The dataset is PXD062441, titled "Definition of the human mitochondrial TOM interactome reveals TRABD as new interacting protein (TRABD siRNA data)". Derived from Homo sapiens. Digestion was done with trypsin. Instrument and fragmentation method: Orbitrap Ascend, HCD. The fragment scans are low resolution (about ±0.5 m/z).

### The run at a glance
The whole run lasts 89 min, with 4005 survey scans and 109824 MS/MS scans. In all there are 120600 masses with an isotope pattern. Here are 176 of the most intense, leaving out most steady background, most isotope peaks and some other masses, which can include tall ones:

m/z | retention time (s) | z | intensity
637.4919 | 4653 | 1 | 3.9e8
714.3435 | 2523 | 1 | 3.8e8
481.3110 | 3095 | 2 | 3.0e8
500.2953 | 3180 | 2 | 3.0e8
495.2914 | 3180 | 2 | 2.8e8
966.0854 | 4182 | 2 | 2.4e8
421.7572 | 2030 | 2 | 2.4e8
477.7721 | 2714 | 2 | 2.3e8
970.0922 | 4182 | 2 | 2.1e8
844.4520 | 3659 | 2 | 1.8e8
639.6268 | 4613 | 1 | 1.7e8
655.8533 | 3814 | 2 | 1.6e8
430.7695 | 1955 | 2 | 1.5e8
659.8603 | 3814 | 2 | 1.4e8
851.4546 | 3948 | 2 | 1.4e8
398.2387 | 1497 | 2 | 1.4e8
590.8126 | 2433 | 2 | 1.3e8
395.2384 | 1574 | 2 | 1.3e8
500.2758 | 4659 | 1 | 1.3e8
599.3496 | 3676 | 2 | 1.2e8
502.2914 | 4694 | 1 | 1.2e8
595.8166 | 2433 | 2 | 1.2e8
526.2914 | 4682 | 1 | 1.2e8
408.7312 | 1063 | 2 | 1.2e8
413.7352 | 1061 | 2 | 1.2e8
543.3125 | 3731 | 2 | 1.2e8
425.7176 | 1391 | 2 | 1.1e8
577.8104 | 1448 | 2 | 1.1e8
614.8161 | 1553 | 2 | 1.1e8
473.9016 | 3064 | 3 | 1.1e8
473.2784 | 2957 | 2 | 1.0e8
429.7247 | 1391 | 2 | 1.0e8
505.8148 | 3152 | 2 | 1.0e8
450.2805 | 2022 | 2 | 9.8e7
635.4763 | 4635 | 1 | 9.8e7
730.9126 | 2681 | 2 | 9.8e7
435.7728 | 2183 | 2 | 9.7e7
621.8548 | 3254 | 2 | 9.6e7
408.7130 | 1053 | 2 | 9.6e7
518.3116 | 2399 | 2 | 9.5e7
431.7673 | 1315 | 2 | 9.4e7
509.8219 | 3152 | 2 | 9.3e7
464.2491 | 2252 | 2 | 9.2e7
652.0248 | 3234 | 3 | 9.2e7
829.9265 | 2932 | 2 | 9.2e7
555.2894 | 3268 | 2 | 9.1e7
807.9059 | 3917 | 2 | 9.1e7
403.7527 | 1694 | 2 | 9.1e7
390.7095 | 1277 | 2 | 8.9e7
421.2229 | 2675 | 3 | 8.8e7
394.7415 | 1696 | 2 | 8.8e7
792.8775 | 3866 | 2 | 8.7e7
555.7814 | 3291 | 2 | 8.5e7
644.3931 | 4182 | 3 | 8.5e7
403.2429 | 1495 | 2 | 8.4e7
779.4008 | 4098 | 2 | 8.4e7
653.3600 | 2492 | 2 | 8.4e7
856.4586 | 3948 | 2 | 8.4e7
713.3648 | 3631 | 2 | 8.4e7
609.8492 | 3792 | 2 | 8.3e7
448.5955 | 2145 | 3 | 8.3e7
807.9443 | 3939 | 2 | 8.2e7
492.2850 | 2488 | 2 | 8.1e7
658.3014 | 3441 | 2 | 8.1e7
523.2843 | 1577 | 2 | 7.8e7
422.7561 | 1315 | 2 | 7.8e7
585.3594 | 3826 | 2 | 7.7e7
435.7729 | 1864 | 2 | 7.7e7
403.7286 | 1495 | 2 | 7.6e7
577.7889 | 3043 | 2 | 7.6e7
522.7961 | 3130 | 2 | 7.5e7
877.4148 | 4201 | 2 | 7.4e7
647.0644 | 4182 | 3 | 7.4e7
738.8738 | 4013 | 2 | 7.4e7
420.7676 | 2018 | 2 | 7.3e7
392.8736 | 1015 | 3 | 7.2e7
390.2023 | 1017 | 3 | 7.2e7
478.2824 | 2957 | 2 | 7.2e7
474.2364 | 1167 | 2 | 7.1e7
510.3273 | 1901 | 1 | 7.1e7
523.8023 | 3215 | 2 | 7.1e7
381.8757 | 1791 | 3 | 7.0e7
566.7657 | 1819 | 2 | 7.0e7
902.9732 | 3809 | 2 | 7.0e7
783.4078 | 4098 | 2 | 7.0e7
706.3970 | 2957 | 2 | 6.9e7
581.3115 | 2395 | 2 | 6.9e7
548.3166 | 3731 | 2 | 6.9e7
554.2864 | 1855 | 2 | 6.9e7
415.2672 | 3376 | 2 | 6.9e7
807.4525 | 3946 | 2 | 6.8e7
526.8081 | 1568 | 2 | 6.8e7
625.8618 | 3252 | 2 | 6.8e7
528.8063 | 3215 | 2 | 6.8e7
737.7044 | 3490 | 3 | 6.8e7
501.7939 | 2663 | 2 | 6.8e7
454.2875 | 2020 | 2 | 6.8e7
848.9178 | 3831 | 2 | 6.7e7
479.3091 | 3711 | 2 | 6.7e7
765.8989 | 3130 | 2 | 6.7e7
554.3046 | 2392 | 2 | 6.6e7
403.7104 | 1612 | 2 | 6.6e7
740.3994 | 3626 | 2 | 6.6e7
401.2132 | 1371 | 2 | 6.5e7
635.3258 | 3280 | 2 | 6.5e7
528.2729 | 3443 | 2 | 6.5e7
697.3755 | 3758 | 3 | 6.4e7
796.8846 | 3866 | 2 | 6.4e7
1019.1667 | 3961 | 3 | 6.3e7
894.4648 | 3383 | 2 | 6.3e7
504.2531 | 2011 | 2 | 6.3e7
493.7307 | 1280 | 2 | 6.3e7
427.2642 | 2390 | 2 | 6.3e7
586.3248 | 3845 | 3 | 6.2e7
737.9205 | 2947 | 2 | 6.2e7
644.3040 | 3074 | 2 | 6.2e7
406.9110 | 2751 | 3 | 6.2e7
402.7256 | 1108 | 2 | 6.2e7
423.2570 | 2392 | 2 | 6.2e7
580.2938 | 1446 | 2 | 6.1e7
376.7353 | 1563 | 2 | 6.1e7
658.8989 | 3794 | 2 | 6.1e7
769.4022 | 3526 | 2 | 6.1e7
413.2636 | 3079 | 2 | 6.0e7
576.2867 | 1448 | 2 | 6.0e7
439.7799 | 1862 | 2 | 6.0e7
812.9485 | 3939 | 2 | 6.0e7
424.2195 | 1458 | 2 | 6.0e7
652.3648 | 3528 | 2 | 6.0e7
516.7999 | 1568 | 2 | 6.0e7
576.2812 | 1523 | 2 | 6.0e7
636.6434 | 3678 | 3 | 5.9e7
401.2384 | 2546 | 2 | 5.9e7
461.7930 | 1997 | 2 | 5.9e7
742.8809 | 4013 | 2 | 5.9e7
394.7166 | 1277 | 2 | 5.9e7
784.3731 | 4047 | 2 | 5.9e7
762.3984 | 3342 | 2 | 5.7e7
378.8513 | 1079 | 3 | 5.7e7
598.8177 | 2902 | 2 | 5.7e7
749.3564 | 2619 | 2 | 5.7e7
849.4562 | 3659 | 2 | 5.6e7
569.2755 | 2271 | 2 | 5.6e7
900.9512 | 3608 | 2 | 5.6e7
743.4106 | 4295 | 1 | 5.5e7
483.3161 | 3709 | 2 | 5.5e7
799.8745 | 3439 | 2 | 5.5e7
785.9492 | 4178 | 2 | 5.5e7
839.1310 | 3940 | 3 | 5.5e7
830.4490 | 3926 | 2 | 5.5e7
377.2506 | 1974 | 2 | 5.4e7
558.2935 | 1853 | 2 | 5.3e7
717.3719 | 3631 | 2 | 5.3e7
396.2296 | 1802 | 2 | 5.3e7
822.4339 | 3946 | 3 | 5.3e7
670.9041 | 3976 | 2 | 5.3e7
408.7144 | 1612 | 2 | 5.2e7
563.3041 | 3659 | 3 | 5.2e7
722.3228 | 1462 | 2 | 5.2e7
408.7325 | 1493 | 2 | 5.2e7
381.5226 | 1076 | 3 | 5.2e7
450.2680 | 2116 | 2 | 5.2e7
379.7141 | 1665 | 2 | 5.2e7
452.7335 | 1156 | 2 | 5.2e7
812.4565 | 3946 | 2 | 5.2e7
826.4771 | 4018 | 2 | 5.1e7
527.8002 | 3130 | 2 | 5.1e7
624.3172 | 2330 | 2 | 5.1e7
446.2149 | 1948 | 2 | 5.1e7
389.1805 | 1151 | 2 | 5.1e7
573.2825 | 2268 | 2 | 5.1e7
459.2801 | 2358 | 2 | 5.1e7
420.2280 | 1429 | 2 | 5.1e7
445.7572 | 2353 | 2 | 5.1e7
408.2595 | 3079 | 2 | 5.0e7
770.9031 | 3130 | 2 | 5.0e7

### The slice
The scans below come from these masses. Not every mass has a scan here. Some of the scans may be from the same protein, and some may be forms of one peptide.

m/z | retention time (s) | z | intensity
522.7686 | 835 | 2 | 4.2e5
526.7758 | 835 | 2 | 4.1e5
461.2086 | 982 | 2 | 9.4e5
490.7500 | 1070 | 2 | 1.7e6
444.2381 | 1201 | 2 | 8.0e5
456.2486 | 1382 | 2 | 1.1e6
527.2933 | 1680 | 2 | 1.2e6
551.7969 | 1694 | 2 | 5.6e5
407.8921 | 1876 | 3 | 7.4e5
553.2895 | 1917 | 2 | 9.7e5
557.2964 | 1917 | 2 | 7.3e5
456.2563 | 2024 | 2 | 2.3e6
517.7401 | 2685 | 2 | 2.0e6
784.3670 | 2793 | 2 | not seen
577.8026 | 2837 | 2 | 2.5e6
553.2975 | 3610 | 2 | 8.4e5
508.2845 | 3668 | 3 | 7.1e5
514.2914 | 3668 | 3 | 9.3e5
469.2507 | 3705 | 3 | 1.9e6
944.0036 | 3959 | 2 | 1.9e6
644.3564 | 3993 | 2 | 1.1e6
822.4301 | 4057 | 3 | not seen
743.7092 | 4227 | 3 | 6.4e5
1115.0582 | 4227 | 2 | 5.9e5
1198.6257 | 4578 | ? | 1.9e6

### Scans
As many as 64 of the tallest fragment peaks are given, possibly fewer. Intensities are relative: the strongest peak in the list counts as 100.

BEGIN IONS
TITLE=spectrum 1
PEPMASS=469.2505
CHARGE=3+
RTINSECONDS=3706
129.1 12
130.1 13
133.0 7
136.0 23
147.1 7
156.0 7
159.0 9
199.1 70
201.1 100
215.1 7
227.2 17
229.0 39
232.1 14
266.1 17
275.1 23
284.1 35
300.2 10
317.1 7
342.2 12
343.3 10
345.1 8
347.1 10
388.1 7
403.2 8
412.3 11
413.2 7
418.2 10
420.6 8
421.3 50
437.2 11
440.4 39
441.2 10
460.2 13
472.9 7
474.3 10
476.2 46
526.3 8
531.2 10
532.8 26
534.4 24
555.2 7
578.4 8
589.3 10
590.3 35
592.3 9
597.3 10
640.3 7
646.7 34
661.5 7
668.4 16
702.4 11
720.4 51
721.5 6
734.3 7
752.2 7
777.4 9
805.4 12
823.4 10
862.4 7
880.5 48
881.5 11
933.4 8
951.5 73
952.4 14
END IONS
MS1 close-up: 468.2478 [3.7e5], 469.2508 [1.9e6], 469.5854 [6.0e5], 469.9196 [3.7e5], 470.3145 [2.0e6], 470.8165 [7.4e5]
Potential peptides: {"LLDIAC[Carbamidomethyl]WIHHK": "99%"}
Protein: Cathepsin D (CTSD, P07339)
Peak identities:
951.5	y(7)
199.1	a(2)
720.4	y(5)
421.3	y(3)
880.5	y(6)
476.2	y(7)^2
440.4	y(6)^2
590.3	y(9)^2
284.1	y(2)
646.7	y(10)^2
532.8	y(8)^2
534.4	y(4)
227.2	b(2)
266.1	y(2)-H2O
668.4	b(6)-H2O
952.4	y(7) M+1
130.1	y(1)-NH3
342.2	b(3)
129.1	y(1)-H2O
881.5	y(6) M+1
437.2	b(7)^2 or b(4)-H2O
159.0	imm. W
403.2	y(3)-H2O
526.3	b(5)
147.1	y(1)
721.5	y(5) M+1

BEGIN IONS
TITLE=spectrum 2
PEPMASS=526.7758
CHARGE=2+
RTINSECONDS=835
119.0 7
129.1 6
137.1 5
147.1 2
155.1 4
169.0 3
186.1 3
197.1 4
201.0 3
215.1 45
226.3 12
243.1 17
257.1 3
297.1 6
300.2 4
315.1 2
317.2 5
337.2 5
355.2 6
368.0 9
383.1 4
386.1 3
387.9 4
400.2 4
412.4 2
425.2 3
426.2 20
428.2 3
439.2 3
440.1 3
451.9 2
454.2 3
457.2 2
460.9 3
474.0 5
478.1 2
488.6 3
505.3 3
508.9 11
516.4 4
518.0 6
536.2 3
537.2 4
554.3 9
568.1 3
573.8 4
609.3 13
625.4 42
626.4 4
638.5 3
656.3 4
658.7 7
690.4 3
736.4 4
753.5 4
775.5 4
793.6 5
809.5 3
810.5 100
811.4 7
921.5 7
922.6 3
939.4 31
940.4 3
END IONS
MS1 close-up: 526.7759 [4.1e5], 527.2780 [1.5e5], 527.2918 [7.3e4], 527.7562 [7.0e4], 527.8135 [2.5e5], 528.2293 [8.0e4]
Potential peptides: {"LEGQAQAEAK[Label:13C(6)15N(2)]": "99%"}
Protein: Pescadillo homolog (PES1, O00541)
Peak identities:
810.5	y(8)
215.1	a(2)
625.4	y(6)
939.4	y(9)
426.2	y(4)
243.1	b(2)
609.3	b(6)-H2O
226.3	y(2)
554.3	y(5)
921.5	y(9)-H2O
811.4	y(8) M+1
355.2	y(3)
337.2	y(3)-H2O
137.1	y(1)-H2O
753.5	y(7)
155.1	y(1)
736.4	y(7)-NH3
626.4	y(6) M+1
400.2	a(4)
300.2	b(3)
922.6	y(9)-H2O M+1
940.4	y(9) M+1
428.2	b(4)

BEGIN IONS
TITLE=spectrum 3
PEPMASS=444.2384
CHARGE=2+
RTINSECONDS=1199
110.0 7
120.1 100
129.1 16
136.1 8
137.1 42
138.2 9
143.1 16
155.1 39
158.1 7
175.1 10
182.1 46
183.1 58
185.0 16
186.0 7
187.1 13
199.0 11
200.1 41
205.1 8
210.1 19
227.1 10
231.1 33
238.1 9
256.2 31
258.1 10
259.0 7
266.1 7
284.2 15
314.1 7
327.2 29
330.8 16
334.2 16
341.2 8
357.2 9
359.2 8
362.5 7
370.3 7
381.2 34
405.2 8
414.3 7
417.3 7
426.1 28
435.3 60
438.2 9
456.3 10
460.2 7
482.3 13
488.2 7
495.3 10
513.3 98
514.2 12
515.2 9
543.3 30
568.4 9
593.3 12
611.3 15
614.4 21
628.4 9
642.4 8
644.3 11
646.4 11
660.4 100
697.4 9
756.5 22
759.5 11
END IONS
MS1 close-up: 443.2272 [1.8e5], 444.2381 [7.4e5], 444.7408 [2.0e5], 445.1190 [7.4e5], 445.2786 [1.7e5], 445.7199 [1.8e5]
Potential peptides: {"QVFGEATK[Label:13C(6)15N(2)]": "99%"}
Protein: Cathepsin D (CTSD, P07339)
Peak identities:
120.1	imm. F
660.4	y(6)
513.3	y(5)
435.3	prec-H2O^2
137.1	y(1)-H2O
200.1	a(2)
155.1	y(1)
256.2	y(2)
543.3	b(5)-H2O
327.2	y(3)
210.1	b(2)-H2O
330.8	y(6)^2
514.2	y(5) M+1
759.5	y(7)
456.3	y(4)
495.3	y(5)-H2O
438.2	y(4)-H2O
357.2	b(3)-H2O
414.3	b(4)-H2O

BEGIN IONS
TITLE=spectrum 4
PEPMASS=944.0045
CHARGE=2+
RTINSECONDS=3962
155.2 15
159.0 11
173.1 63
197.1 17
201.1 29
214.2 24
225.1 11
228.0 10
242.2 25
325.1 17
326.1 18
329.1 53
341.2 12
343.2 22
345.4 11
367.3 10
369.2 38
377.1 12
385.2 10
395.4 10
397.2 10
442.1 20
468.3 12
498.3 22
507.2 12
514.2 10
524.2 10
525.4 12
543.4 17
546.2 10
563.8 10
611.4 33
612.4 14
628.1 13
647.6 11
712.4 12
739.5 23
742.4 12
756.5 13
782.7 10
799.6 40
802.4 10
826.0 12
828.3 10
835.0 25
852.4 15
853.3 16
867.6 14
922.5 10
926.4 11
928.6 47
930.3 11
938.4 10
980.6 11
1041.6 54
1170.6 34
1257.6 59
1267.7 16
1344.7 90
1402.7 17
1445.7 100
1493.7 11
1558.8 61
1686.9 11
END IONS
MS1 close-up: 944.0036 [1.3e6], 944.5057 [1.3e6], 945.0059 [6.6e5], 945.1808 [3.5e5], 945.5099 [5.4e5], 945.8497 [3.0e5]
Potential peptides: {"TVQLTSSELESTLETLK[Label:13C(6)15N(2)]": "99%"}
Protein: Leucine-rich PPR motif-containing protein, mitochondrial (LRPPRC, P42704)
Peak identities:
1445.7	y(13)
1344.7	y(12)
173.1	a(2)
1558.8	y(14)
1257.6	y(11)
1041.6	y(9)
329.1	b(3)
928.6	y(8)
799.6	y(7)
369.2	y(3)
1170.6	y(10)
611.4	y(5)
201.1	b(2)
498.3	y(4)
442.1	b(4)
543.4	b(5)
155.2	y(1)
712.4	y(6)
525.4	b(5)-H2O
1686.9	y(15)
828.3	b(8)-H2O

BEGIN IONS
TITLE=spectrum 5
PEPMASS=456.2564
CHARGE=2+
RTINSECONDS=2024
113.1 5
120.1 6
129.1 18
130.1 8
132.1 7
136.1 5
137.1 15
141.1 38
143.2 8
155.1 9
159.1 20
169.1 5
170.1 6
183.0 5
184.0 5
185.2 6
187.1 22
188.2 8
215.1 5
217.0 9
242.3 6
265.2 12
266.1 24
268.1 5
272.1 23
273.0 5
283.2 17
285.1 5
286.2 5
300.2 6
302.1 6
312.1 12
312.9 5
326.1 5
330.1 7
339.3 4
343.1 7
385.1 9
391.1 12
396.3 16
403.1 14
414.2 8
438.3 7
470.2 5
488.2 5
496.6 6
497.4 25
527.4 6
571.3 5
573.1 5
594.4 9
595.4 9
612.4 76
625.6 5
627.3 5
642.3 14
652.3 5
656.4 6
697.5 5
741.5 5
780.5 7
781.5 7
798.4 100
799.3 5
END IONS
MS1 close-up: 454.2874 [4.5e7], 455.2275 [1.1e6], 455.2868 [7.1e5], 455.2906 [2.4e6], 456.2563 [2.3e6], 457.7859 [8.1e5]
Potential peptides: {"IWDTLQK[Label:13C(6)15N(2)]": "99%"}
Protein: Leucine-rich PPR motif-containing protein, mitochondrial (LRPPRC, P42704)
Peak identities:
798.4	y(6)
612.4	y(5)
497.4	y(4)
266.1	y(2)-NH3
272.1	a(2)
159.1	imm. W
283.2	y(2)
396.3	y(3)
137.1	y(1)-H2O
265.2	y(2)-H2O
595.4	y(5)-NH3
155.1	y(1)
594.4	y(5)-H2O
780.5	y(6)-H2O
300.2	b(2)
799.3	y(6) M+1

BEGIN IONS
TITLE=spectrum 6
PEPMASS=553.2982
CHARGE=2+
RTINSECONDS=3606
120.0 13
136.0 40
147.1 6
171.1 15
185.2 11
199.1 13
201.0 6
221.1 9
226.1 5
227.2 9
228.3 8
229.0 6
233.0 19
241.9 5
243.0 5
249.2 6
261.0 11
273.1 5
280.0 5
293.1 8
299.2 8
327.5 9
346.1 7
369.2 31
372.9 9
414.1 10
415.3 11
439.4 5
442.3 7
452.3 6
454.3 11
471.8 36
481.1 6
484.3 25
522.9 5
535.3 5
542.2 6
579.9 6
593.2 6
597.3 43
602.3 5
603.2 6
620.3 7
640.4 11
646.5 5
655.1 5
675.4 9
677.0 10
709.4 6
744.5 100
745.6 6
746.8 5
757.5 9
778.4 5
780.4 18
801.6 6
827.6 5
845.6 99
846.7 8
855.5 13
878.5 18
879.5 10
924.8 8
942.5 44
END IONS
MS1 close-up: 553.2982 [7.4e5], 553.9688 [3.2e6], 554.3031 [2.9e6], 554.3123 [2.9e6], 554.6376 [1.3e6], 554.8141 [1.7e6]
Potential peptides: {"YPTFIDALR[Label:13C(6)15N(4)]": "99%"}
Protein: Pescadillo homolog (PES1, O00541)
Peak identities:
744.5	y(6)
845.6	y(7)
942.5	y(8)
597.3	y(5)
471.8	y(8)^2
369.2	y(3)
484.3	y(4)
233.0	a(2)
120.0	imm. F
261.0	b(2)
185.2	y(1)
372.9	y(6)^2
846.7	y(7) M+1
299.2	y(5)^2
709.4	a(6)
745.6	y(6) M+1
827.6	y(7)-H2O

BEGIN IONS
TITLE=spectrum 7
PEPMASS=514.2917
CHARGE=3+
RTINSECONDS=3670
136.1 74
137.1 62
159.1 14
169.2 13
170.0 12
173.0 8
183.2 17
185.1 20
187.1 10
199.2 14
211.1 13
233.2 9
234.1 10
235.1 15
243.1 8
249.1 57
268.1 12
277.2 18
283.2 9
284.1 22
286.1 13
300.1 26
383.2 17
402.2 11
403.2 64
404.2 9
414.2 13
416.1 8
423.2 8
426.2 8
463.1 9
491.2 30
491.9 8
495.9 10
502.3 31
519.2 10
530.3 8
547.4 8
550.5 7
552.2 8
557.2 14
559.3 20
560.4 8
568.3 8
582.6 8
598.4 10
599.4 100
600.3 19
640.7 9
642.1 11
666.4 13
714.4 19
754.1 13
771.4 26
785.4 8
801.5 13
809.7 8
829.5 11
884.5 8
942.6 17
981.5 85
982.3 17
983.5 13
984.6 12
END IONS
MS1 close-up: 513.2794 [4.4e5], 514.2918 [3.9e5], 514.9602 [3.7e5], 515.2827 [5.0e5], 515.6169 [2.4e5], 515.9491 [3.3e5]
Potential peptides: {"LYFK[Label:13C(6)15N(2)]PIGDPVFAR[Label:13C(6)15N(4)]": "99%"}
Protein: Structural maintenance of chromosomes flexible hinge domain-containing protein 1 (SMCHD1, A6NHR9)
Peak identities:
599.4	y(5)
981.5	y(9)
136.1	imm. Y
403.2	y(3)
249.1	a(2)
502.3	y(4)
491.2	y(9)^2
771.4	y(7)
185.1	y(1)
559.3	y(10)^2
714.4	y(6) or y(12)^2
600.3	y(5) M+1
277.2	b(2)
982.3	y(9) M+1
942.6	b(8)
414.2	b(7)^2
404.2	y(3) M+1
884.5	y(8)
550.5	y(10)-H2O^2

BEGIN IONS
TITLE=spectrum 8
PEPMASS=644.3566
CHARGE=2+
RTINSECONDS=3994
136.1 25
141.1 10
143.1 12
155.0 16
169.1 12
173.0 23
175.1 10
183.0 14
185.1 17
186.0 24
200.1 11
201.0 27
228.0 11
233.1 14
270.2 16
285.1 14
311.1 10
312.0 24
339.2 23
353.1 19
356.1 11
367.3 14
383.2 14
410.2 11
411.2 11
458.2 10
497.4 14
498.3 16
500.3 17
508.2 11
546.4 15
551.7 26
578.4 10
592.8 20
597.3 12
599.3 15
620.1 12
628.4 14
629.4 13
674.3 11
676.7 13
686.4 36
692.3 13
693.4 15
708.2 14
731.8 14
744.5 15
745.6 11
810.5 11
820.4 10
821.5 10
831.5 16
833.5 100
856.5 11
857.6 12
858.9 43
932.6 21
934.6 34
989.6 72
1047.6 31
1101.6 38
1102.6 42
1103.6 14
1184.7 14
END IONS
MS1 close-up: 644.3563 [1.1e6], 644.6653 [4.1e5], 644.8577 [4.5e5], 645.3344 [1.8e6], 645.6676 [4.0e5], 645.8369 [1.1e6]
Potential peptides: {"ANLGVFSVFAPR[Label:13C(6)15N(4)]": "99%"}
Protein: Structural maintenance of chromosomes flexible hinge domain-containing protein 1 (SMCHD1, A6NHR9)
Peak identities:
833.5	y(7)
989.6	y(9)
1102.6	y(10)
686.4	y(6)
186.0	b(2)
339.2	b(4)-NH3
932.6	y(8)
353.1	y(3)
185.1	y(1)
500.3	y(4)
599.3	y(5)
169.1	b(2)-NH3
356.1	b(4)

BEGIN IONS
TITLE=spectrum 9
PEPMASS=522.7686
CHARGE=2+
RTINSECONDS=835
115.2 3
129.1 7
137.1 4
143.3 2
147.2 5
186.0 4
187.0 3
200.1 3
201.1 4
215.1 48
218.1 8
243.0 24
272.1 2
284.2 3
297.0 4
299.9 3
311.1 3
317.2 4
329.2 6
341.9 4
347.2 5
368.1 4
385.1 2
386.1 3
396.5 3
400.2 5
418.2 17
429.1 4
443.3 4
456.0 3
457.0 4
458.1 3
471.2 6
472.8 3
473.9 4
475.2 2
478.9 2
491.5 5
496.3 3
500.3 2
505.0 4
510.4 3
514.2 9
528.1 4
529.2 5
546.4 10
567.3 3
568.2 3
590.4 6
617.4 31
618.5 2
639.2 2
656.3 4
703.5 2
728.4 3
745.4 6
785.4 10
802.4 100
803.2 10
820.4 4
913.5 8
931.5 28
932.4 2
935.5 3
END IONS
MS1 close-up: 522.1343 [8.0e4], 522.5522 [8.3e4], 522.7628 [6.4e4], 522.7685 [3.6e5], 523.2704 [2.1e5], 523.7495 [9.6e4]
Relative to scan 2, the neutral mass is about 8.01 Da lighter. The peaks in common include scan 2's b(2). Shifted by that mass: scan 2's y(1) to 147.2, y(2) to 218.1, y(3) to 347.2, y(4) to 418.2, y(5) to 546.4.
Potential peptides: {"LEGQAQAEAK": "99%"}
Protein: Pescadillo homolog (PES1, O00541)
Peak identities:
802.4	y(8)
215.1	a(2)
617.4	y(6)
931.5	y(9)
243.0	b(2)
418.2	y(4)
785.4	y(8)-NH3
546.4	y(5)
218.1	y(2)
913.5	y(9)-H2O
129.1	y(1)-H2O
329.2	y(3)-H2O
745.4	y(7)
347.2	y(3)
147.2	y(1)
529.2	y(5)-NH3
728.4	y(7)-NH3
272.1	a(3)
932.4	y(9) M+1
618.5	y(6) M+1

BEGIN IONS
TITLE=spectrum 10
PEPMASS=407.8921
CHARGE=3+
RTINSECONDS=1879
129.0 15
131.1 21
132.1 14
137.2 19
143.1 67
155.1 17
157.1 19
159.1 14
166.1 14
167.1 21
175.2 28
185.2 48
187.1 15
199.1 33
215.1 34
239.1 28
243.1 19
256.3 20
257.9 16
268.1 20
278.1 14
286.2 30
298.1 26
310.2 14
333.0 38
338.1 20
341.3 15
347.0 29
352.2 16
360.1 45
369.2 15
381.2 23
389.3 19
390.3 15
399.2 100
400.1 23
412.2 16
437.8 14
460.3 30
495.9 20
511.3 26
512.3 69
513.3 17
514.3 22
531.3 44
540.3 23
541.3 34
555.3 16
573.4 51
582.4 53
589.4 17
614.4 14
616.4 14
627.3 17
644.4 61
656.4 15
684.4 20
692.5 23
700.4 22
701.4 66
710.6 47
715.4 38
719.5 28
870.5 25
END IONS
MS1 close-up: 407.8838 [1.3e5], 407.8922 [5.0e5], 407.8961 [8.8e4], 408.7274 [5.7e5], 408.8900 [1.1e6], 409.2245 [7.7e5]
Potential peptides: {"ITHC[Carbamidomethyl]PTLLTR[Label:13C(6)15N(4)]": "99%"}
Protein: Structural maintenance of chromosomes flexible hinge domain-containing protein 1 (SMCHD1, A6NHR9)
Peak identities:
399.2	y(3)
512.3	y(4)
185.2	y(1)
710.6	y(6)
215.1	b(2)
286.2	y(2)
870.5	y(7)
400.1	y(3) M+1
268.1	y(2)-H2O
513.3	y(4) M+1
352.2	b(3)
412.2	b(7)^2

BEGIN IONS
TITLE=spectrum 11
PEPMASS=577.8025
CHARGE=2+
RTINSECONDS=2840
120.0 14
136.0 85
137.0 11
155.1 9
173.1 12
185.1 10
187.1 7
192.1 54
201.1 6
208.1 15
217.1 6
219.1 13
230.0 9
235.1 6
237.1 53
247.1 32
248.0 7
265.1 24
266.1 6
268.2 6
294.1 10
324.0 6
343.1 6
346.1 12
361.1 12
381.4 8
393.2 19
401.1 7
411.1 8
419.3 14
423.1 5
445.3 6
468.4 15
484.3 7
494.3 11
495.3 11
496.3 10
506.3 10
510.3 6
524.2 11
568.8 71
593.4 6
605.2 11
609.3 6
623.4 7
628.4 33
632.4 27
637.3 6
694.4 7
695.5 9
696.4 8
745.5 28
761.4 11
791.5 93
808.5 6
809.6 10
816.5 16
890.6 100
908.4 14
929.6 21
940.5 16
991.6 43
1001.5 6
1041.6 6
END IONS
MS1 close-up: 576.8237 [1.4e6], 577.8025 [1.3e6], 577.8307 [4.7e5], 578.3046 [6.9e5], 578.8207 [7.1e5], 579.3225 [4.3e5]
Potential peptides: {"YTVYC[Carbamidomethyl]SLIK[Label:13C(6)15N(2)]": "99%"}
Protein: Eukaryotic translation initiation factor 3 subunit M (EIF3M, Q7L2H7)
Peak identities:
890.6	y(7)
791.5	y(6)
568.8	prec-H2O^2
237.1	a(2)
991.6	y(8)
628.4	y(5)
247.1	b(2)-H2O
265.1	b(2)
468.4	y(4)
155.1	y(1)
381.4	y(3)
268.2	y(2)

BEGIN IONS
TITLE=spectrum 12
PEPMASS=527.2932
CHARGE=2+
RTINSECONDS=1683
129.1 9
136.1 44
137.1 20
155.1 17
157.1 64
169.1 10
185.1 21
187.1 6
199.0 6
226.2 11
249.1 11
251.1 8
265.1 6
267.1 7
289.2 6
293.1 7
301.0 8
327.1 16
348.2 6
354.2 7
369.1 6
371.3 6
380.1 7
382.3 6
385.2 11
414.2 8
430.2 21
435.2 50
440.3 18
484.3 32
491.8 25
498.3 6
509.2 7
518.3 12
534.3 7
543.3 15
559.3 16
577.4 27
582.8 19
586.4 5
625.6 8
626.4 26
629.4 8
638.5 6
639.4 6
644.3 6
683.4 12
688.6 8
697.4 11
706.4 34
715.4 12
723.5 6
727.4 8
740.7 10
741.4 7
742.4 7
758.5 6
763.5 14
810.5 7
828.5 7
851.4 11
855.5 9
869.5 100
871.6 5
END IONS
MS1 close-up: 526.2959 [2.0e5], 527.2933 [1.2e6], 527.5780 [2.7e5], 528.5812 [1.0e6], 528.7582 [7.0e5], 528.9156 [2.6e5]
Potential peptides: {"ALYEHLTAK[Label:13C(6)15N(2)]": "99%"}
Protein: Leucine-rich PPR motif-containing protein, mitochondrial (LRPPRC, P42704)
Peak identities:
869.5	y(7)
157.1	a(2)
435.2	y(7)^2
136.1	imm. Y
706.4	y(6)
577.4	y(5)
491.8	y(8)^2
185.1	b(2)
440.3	y(4)
155.1	y(1)
327.1	y(3)
559.3	y(5)-H2O
518.3	prec-H2O^2
226.2	y(2)
851.4	y(7)-H2O
727.4	b(6)
810.5	b(7)-H2O
828.5	b(7)
348.2	b(3)
289.2	y(5)^2
871.6	a(8)

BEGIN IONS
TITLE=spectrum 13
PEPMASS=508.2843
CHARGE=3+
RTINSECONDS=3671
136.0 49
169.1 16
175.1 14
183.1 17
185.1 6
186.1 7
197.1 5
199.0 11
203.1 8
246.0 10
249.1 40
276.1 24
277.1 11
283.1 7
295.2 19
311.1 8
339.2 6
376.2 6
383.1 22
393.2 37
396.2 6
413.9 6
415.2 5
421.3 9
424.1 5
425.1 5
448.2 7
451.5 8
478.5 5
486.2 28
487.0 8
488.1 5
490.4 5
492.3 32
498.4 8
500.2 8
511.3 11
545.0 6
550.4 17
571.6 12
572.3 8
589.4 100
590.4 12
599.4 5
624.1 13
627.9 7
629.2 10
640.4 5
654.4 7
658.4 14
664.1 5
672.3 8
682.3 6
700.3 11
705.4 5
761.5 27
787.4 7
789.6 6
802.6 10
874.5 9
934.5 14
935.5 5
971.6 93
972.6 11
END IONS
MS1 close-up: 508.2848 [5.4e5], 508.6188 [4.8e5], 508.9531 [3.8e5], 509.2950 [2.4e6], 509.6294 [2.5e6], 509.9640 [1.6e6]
Potential peptides: {"LYFKPIGDPVFAR": "99%"}
Protein: Structural maintenance of chromosomes flexible hinge domain-containing protein 1 (SMCHD1, A6NHR9)
Peak identities:
589.4	y(5)
971.6	y(9)
136.0	imm. Y
249.1	a(2)
393.2	y(3)
492.3	y(4)
486.2	y(9)^2
761.5	y(7)
295.2	y(5)^2
550.4	y(10)^2
175.1	y(1)
934.5	b(8)
624.1	y(11)^2
590.4	y(5) M+1
972.6	y(9) M+1
874.5	y(8)
572.3	y(5)-NH3
396.2	a(3)
376.2	y(3)-NH3
935.5	b(8) M+1
705.4	y(12)^2
424.1	b(3)

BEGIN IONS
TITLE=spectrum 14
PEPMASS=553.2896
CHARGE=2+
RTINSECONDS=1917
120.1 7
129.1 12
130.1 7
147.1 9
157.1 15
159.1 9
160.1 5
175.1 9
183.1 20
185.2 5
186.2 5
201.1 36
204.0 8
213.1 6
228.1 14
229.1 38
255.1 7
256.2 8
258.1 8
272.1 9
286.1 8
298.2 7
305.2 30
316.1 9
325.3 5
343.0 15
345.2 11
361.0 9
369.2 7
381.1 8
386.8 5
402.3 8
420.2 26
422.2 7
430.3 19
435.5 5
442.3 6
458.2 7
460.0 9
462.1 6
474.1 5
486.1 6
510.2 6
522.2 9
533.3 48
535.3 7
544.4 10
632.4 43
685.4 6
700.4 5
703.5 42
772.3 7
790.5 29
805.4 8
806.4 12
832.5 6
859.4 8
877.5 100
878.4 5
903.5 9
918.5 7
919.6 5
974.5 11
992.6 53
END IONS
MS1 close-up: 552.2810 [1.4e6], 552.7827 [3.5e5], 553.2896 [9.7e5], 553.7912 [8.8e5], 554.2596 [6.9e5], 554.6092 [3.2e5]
Potential peptides: {"LDSSAVLDTGK": "99%"}
Protein: Leucine-rich PPR motif-containing protein, mitochondrial (LRPPRC, P42704)
Peak identities:
877.5	y(9)
992.6	y(10)
533.3	y(5)
632.4	y(6)
703.5	y(7)
229.1	b(2)
201.1	a(2)
305.2	y(3)
790.5	y(8)
420.2	y(4)
430.3	y(9)-H2O^2
129.1	y(1)-H2O
974.5	y(10)-H2O
544.4	prec-H2O^2
316.1	b(3)
147.1	y(1)
859.4	y(9)-H2O
204.0	y(2)
402.3	y(4)-H2O
772.3	y(8)-H2O
298.2	b(3)-H2O
685.4	y(7)-H2O
186.2	y(2)-H2O
878.4	y(9) M+1
474.1	b(5)

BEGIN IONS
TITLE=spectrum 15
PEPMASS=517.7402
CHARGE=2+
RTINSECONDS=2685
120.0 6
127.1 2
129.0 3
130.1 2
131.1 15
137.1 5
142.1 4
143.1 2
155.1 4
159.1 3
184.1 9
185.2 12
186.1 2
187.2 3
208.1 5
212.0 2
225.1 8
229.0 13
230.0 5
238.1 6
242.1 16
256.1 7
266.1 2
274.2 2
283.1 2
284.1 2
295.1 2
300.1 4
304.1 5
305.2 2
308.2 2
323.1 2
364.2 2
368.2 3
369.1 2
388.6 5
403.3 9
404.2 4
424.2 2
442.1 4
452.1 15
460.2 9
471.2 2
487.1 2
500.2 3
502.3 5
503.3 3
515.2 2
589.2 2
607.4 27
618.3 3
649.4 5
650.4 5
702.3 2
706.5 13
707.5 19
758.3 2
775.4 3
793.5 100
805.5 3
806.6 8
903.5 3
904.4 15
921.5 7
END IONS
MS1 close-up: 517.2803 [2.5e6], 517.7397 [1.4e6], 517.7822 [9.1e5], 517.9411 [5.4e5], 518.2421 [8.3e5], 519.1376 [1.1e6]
Potential peptides: {"LQWFC[Carbamidomethyl]DR[Label:13C(6)15N(4)]": "99%"}
Protein: Leucine-rich PPR motif-containing protein, mitochondrial (LRPPRC, P42704)
Peak identities:
793.5	y(5)
607.4	y(4)
707.5	a(5)
242.1	b(2)
904.4	y(6)-NH3
185.2	y(1)
460.2	y(3)
225.1	b(2)-NH3
921.5	y(6)
120.0	imm. F
304.1	y(4)^2
300.1	y(2)
159.1	imm. W
775.4	y(5)-H2O
903.5	y(6)-H2O
589.2	y(4)-H2O

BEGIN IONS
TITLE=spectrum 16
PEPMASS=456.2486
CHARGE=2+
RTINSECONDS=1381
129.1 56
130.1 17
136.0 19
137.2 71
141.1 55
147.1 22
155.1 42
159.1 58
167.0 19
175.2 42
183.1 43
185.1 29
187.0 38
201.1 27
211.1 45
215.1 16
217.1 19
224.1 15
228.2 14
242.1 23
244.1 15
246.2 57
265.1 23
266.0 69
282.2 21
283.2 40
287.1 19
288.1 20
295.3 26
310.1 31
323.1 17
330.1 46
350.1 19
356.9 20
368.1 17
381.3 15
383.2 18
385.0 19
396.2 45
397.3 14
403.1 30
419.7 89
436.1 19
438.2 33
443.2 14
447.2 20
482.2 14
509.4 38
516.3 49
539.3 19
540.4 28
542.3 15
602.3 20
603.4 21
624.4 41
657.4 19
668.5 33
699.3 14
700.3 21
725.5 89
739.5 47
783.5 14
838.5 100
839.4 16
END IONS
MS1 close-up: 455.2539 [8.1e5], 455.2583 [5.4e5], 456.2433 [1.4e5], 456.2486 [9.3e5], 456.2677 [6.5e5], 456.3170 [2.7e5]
Potential peptides: {"GETDLIQK[Label:13C(6)15N(2)]": "99%"}
Protein: Leucine-rich PPR motif-containing protein, mitochondrial (LRPPRC, P42704)
Peak identities:
725.5	y(6)
137.2	y(1)-H2O
159.1	a(2)
516.3	b(5)
396.2	y(3)
155.1	y(1)
624.4	y(5)
283.2	y(2)
509.4	y(4)
187.0	b(2)
403.1	b(4)
265.1	y(2)-H2O
447.2	prec-H2O^2
288.1	b(3)
385.0	b(4)-H2O
397.3	y(3) M+1

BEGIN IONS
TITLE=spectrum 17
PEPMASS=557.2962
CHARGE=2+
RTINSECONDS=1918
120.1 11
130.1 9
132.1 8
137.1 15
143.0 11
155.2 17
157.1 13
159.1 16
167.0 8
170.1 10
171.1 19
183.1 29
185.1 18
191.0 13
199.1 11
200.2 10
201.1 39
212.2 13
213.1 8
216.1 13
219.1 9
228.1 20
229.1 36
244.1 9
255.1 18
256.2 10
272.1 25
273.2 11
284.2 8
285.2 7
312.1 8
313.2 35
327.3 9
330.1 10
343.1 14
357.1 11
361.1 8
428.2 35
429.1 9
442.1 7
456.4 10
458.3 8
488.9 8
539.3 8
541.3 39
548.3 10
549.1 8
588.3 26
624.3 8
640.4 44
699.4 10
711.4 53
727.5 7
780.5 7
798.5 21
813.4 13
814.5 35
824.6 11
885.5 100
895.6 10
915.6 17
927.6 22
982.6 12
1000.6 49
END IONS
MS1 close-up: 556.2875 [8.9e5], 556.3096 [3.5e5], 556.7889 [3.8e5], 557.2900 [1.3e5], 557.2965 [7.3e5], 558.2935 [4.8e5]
Against scan 14, the neutral mass is about 8.01 Da heavier. Recurring here: scan 14's b(2). Shifted by that mass: that scan's y(1) to 155.2, y(2) to 212.2, y(3) to 313.2, y(4) to 428.2, y(5) to 541.3.
Potential peptides: {"LDSSAVLDTGK[Label:13C(6)15N(2)]": "99%"}
Protein: Leucine-rich PPR motif-containing protein, mitochondrial (LRPPRC, P42704)
Peak identities:
885.5	y(9)
711.4	y(7)
1000.6	y(10)
640.4	y(6)
541.3	y(5)
201.1	a(2)
229.1	b(2)
313.2	y(3)
428.2	y(4)
798.5	y(8)
155.2	y(1)
137.1	y(1)-H2O
212.2	y(2)
982.6	y(10)-H2O
548.3	prec-H2O^2
429.1	y(4) M+1
780.5	y(8)-H2O

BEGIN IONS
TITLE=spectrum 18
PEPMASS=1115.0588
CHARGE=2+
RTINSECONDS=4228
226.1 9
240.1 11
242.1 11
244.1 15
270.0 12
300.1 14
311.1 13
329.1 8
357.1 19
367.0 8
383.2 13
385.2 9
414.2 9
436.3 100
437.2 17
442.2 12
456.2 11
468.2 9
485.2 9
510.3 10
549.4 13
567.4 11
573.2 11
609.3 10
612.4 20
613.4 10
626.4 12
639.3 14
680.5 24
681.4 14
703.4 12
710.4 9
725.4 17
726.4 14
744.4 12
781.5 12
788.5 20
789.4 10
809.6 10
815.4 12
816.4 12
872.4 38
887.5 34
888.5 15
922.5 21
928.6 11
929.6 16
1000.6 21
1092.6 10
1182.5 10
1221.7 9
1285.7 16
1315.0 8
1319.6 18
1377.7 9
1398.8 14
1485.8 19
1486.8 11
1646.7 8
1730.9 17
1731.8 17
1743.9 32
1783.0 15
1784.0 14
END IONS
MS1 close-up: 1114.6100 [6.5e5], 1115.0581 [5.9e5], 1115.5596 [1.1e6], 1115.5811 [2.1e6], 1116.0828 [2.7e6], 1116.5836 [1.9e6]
Potential peptides: {"DAGIEPGPDTYLALLNAYAEK[Label:13C(6)15N(2)]": "99%"}
Protein: Leucine-rich PPR motif-containing protein, mitochondrial (LRPPRC, P42704)
Peak identities:
872.4	y(16)^2
1743.9	y(16)
680.5	y(12)-H2O^2
1000.6	y(9)
612.4	a(7)
357.1	b(4)
929.6	y(8)
244.1	b(3)
816.4	y(7)
703.4	y(6)
226.1	b(3)-H2O
468.2	b(5)-H2O
1377.7	y(12)
1646.7	y(15)
329.1	a(4)

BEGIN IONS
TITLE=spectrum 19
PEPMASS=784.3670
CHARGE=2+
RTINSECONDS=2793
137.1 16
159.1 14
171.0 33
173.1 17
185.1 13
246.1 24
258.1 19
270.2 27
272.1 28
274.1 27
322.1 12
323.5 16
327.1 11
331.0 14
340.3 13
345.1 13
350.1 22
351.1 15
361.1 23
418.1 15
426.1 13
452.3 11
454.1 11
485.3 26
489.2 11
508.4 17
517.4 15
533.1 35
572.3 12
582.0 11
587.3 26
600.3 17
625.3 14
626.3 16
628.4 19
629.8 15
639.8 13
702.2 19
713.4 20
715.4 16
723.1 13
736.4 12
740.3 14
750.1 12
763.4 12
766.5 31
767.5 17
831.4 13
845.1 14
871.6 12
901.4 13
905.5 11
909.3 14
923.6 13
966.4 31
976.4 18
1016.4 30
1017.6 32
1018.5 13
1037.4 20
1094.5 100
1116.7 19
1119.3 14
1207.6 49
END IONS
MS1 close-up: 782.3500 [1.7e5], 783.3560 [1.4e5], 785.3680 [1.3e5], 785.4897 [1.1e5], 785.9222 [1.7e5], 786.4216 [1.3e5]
Potential peptides: {"SLC[Carbamidomethyl]IGATYDVTDSR[Label:13C(6)15N(4)]": "99%"}
Protein: Pescadillo homolog (PES1, O00541)
Peak identities:
1094.5	y(10)
1207.6	y(11)
966.4	y(8)
272.1	y(2)
587.3	y(5)
361.1	b(3)
1037.4	y(9)
702.2	y(6)
173.1	a(2)
185.1	y(1)

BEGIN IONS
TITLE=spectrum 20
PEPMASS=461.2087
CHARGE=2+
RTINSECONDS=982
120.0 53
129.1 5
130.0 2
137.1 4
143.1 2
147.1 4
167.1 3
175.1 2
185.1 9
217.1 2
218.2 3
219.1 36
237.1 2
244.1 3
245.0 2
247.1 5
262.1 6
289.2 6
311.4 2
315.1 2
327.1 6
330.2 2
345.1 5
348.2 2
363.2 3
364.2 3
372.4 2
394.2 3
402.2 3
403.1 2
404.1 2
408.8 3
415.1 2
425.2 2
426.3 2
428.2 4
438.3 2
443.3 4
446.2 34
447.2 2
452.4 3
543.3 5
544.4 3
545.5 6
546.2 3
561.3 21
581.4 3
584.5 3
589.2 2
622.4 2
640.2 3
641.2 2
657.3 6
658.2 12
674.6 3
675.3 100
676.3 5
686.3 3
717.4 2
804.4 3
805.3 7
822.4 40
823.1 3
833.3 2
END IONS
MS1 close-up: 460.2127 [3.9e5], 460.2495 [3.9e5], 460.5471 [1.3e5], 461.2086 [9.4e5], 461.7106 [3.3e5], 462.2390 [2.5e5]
Potential peptides: {"VFNDTC[Carbamidomethyl]R[Label:13C(6)15N(4)]": "99%"}
Protein: Leucine-rich PPR motif-containing protein, mitochondrial (LRPPRC, P42704)
Peak identities:
675.3	y(5)
120.0	imm. F
822.4	y(6)
219.1	a(2)
446.2	y(3)
561.3	y(4)
658.2	y(5)-NH3
185.1	y(1)
805.3	y(6)-NH3
657.3	y(5)-H2O
247.1	b(2)
345.1	y(2)
676.3	y(5) M+1
428.2	y(3)-H2O
167.1	y(1)-H2O
804.4	y(6)-H2O
447.2	y(3) M+1

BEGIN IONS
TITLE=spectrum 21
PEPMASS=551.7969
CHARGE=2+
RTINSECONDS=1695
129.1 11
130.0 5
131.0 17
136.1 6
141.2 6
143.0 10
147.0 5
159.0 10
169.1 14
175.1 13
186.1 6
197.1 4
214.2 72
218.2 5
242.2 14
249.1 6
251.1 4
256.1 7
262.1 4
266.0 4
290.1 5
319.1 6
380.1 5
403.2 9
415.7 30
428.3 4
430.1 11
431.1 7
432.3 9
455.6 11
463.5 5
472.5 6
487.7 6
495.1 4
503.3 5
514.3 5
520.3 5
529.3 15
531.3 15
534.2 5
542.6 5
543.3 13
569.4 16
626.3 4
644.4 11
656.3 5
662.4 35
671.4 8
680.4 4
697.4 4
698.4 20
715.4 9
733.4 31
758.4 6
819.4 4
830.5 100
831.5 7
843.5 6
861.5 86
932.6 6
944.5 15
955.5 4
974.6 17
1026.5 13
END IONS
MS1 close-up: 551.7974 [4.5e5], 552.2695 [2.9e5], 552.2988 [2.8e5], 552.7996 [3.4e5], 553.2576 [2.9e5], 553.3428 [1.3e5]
Potential peptides: {"[Carbamidomethyl]-ALYEHLTAK": "85%", "something else": "15%"}
Protein: Leucine-rich PPR motif-containing protein, mitochondrial (LRPPRC, P42704)
Peak identities:
861.5	y(7)
214.2	a(2)
698.4	y(6)
974.6	y(8)
569.4	y(5)
242.2	b(2)
129.1	b(1)
432.3	y(4)
671.4	b(5)
319.1	y(3)
843.5	y(7)-H2O
136.1	imm. Y
147.0	y(1)
534.2	b(4)
218.2	y(2)
680.4	y(6)-H2O

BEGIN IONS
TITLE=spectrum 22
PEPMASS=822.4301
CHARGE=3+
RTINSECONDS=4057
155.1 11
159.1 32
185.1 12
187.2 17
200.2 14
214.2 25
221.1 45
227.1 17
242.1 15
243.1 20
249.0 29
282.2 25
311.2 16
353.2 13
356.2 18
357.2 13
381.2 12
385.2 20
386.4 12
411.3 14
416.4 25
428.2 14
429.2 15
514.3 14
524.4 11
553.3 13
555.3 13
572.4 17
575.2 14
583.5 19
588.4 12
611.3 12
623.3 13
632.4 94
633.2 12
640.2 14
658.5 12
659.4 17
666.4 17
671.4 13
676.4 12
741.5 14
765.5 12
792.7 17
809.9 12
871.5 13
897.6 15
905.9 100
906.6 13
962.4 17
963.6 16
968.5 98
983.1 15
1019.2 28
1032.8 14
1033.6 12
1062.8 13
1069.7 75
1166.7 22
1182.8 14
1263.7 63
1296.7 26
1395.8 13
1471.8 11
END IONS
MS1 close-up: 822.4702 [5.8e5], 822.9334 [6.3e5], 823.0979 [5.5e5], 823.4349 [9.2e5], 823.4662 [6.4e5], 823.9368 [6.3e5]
Potential peptides: {"SVLELIPELNEK[Label:13C(6)15N(2)]EEAYNSLMK[Label:13C(6)15N(2)]": "90%"}
Protein: Leucine-rich PPR motif-containing protein, mitochondrial (LRPPRC, P42704)
Peak identities:
905.9	y(15)^2
159.1	a(2)
1019.2	y(17)^2
282.2	b(3)-H2O
187.2	b(2)
962.4	y(16)^2
429.2	b(4)
200.2	y(3)^2
514.3	a(5)
411.3	b(4)-H2O
555.3	b(10)^2
381.2	y(3)-H2O
155.1	y(1)
1471.8	y(12)
524.4	b(5)-H2O

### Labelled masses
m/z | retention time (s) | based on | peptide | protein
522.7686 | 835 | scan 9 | LEGQAQAEAK | PES1
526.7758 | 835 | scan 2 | LEGQAQAEAK[Label:13C(6)15N(2)] | PES1
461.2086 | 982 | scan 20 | VFNDTC[Carbamidomethyl]R[Label:13C(6)15N(4)] | LRPPRC
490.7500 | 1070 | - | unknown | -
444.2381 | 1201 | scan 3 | QVFGEATK[Label:13C(6)15N(2)] | CTSD
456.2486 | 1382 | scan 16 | GETDLIQK[Label:13C(6)15N(2)] | LRPPRC
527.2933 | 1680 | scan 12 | ALYEHLTAK[Label:13C(6)15N(2)] | LRPPRC
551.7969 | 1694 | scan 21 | [Carbamidomethyl]-ALYEHLTAK | LRPPRC
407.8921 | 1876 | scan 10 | ITHC[Carbamidomethyl]PTLLTR[Label:13C(6)15N(4)] | SMCHD1
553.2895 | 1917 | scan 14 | LDSSAVLDTGK | LRPPRC
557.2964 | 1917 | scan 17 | LDSSAVLDTGK[Label:13C(6)15N(2)] | LRPPRC
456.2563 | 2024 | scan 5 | IWDTLQK[Label:13C(6)15N(2)] | LRPPRC
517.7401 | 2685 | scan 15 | LQWFC[Carbamidomethyl]DR[Label:13C(6)15N(4)] | LRPPRC
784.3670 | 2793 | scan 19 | SLC[Carbamidomethyl]IGATYDVTDSR[Label:13C(6)15N(4)] | PES1
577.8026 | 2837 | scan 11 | YTVYC[Carbamidomethyl]SLIK[Label:13C(6)15N(2)] | EIF3M
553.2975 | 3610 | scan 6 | YPTFIDALR[Label:13C(6)15N(4)] | PES1
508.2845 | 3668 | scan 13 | LYFKPIGDPVFAR | SMCHD1
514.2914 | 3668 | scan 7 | LYFK[Label:13C(6)15N(2)]PIGDPVFAR[Label:13C(6)15N(4)] | SMCHD1
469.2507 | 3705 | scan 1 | LLDIAC[Carbamidomethyl]WIHHK | CTSD
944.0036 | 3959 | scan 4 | TVQLTSSELESTLETLK[Label:13C(6)15N(2)] | LRPPRC
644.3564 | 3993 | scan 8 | ANLGVFSVFAPR[Label:13C(6)15N(4)] | SMCHD1
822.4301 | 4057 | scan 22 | SVLELIPELNEK[Label:13C(6)15N(2)]EEAYNSLMK[Label:13C(6)15N(2)] | LRPPRC
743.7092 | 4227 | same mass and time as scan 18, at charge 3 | DAGIEPGPDTYLALLNAYAEK[Label:13C(6)15N(2)] | LRPPRC
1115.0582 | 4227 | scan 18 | DAGIEPGPDTYLALLNAYAEK[Label:13C(6)15N(2)] | LRPPRC
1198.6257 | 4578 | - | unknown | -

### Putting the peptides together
- Scans 1 and 3: 2 peptides of Cathepsin D (CTSD, P07339). These scans cover residues 112-122 and 177-184 of its 412 residues.
- Scans 2, 6, 9 and 19: 3 peptides of Pescadillo homolog (PES1, O00541). These scans cover residues 124-132, 250-259 and 359-372 of its 588 residues.
- Scans 4, 5, 12, 14, 15, 16, 17, 18, 20, 21 and 22: 9 peptides of Leucine-rich PPR motif-containing protein, mitochondrial (LRPPRC, P42704). These scans cover residues 108-114, 149-155, 260-280, 656-672, 740-750, 869-876, 923-929, 1306-1326 and 1339-1347 of its 1394 residues.
- Scans 7, 8, 10 and 13: 3 peptides of Structural maintenance of chromosomes flexible hinge domain-containing protein 1 (SMCHD1, A6NHR9). These scans cover residues 1325-1336, 1799-1811 and 1853-1862 of its 2005 residues.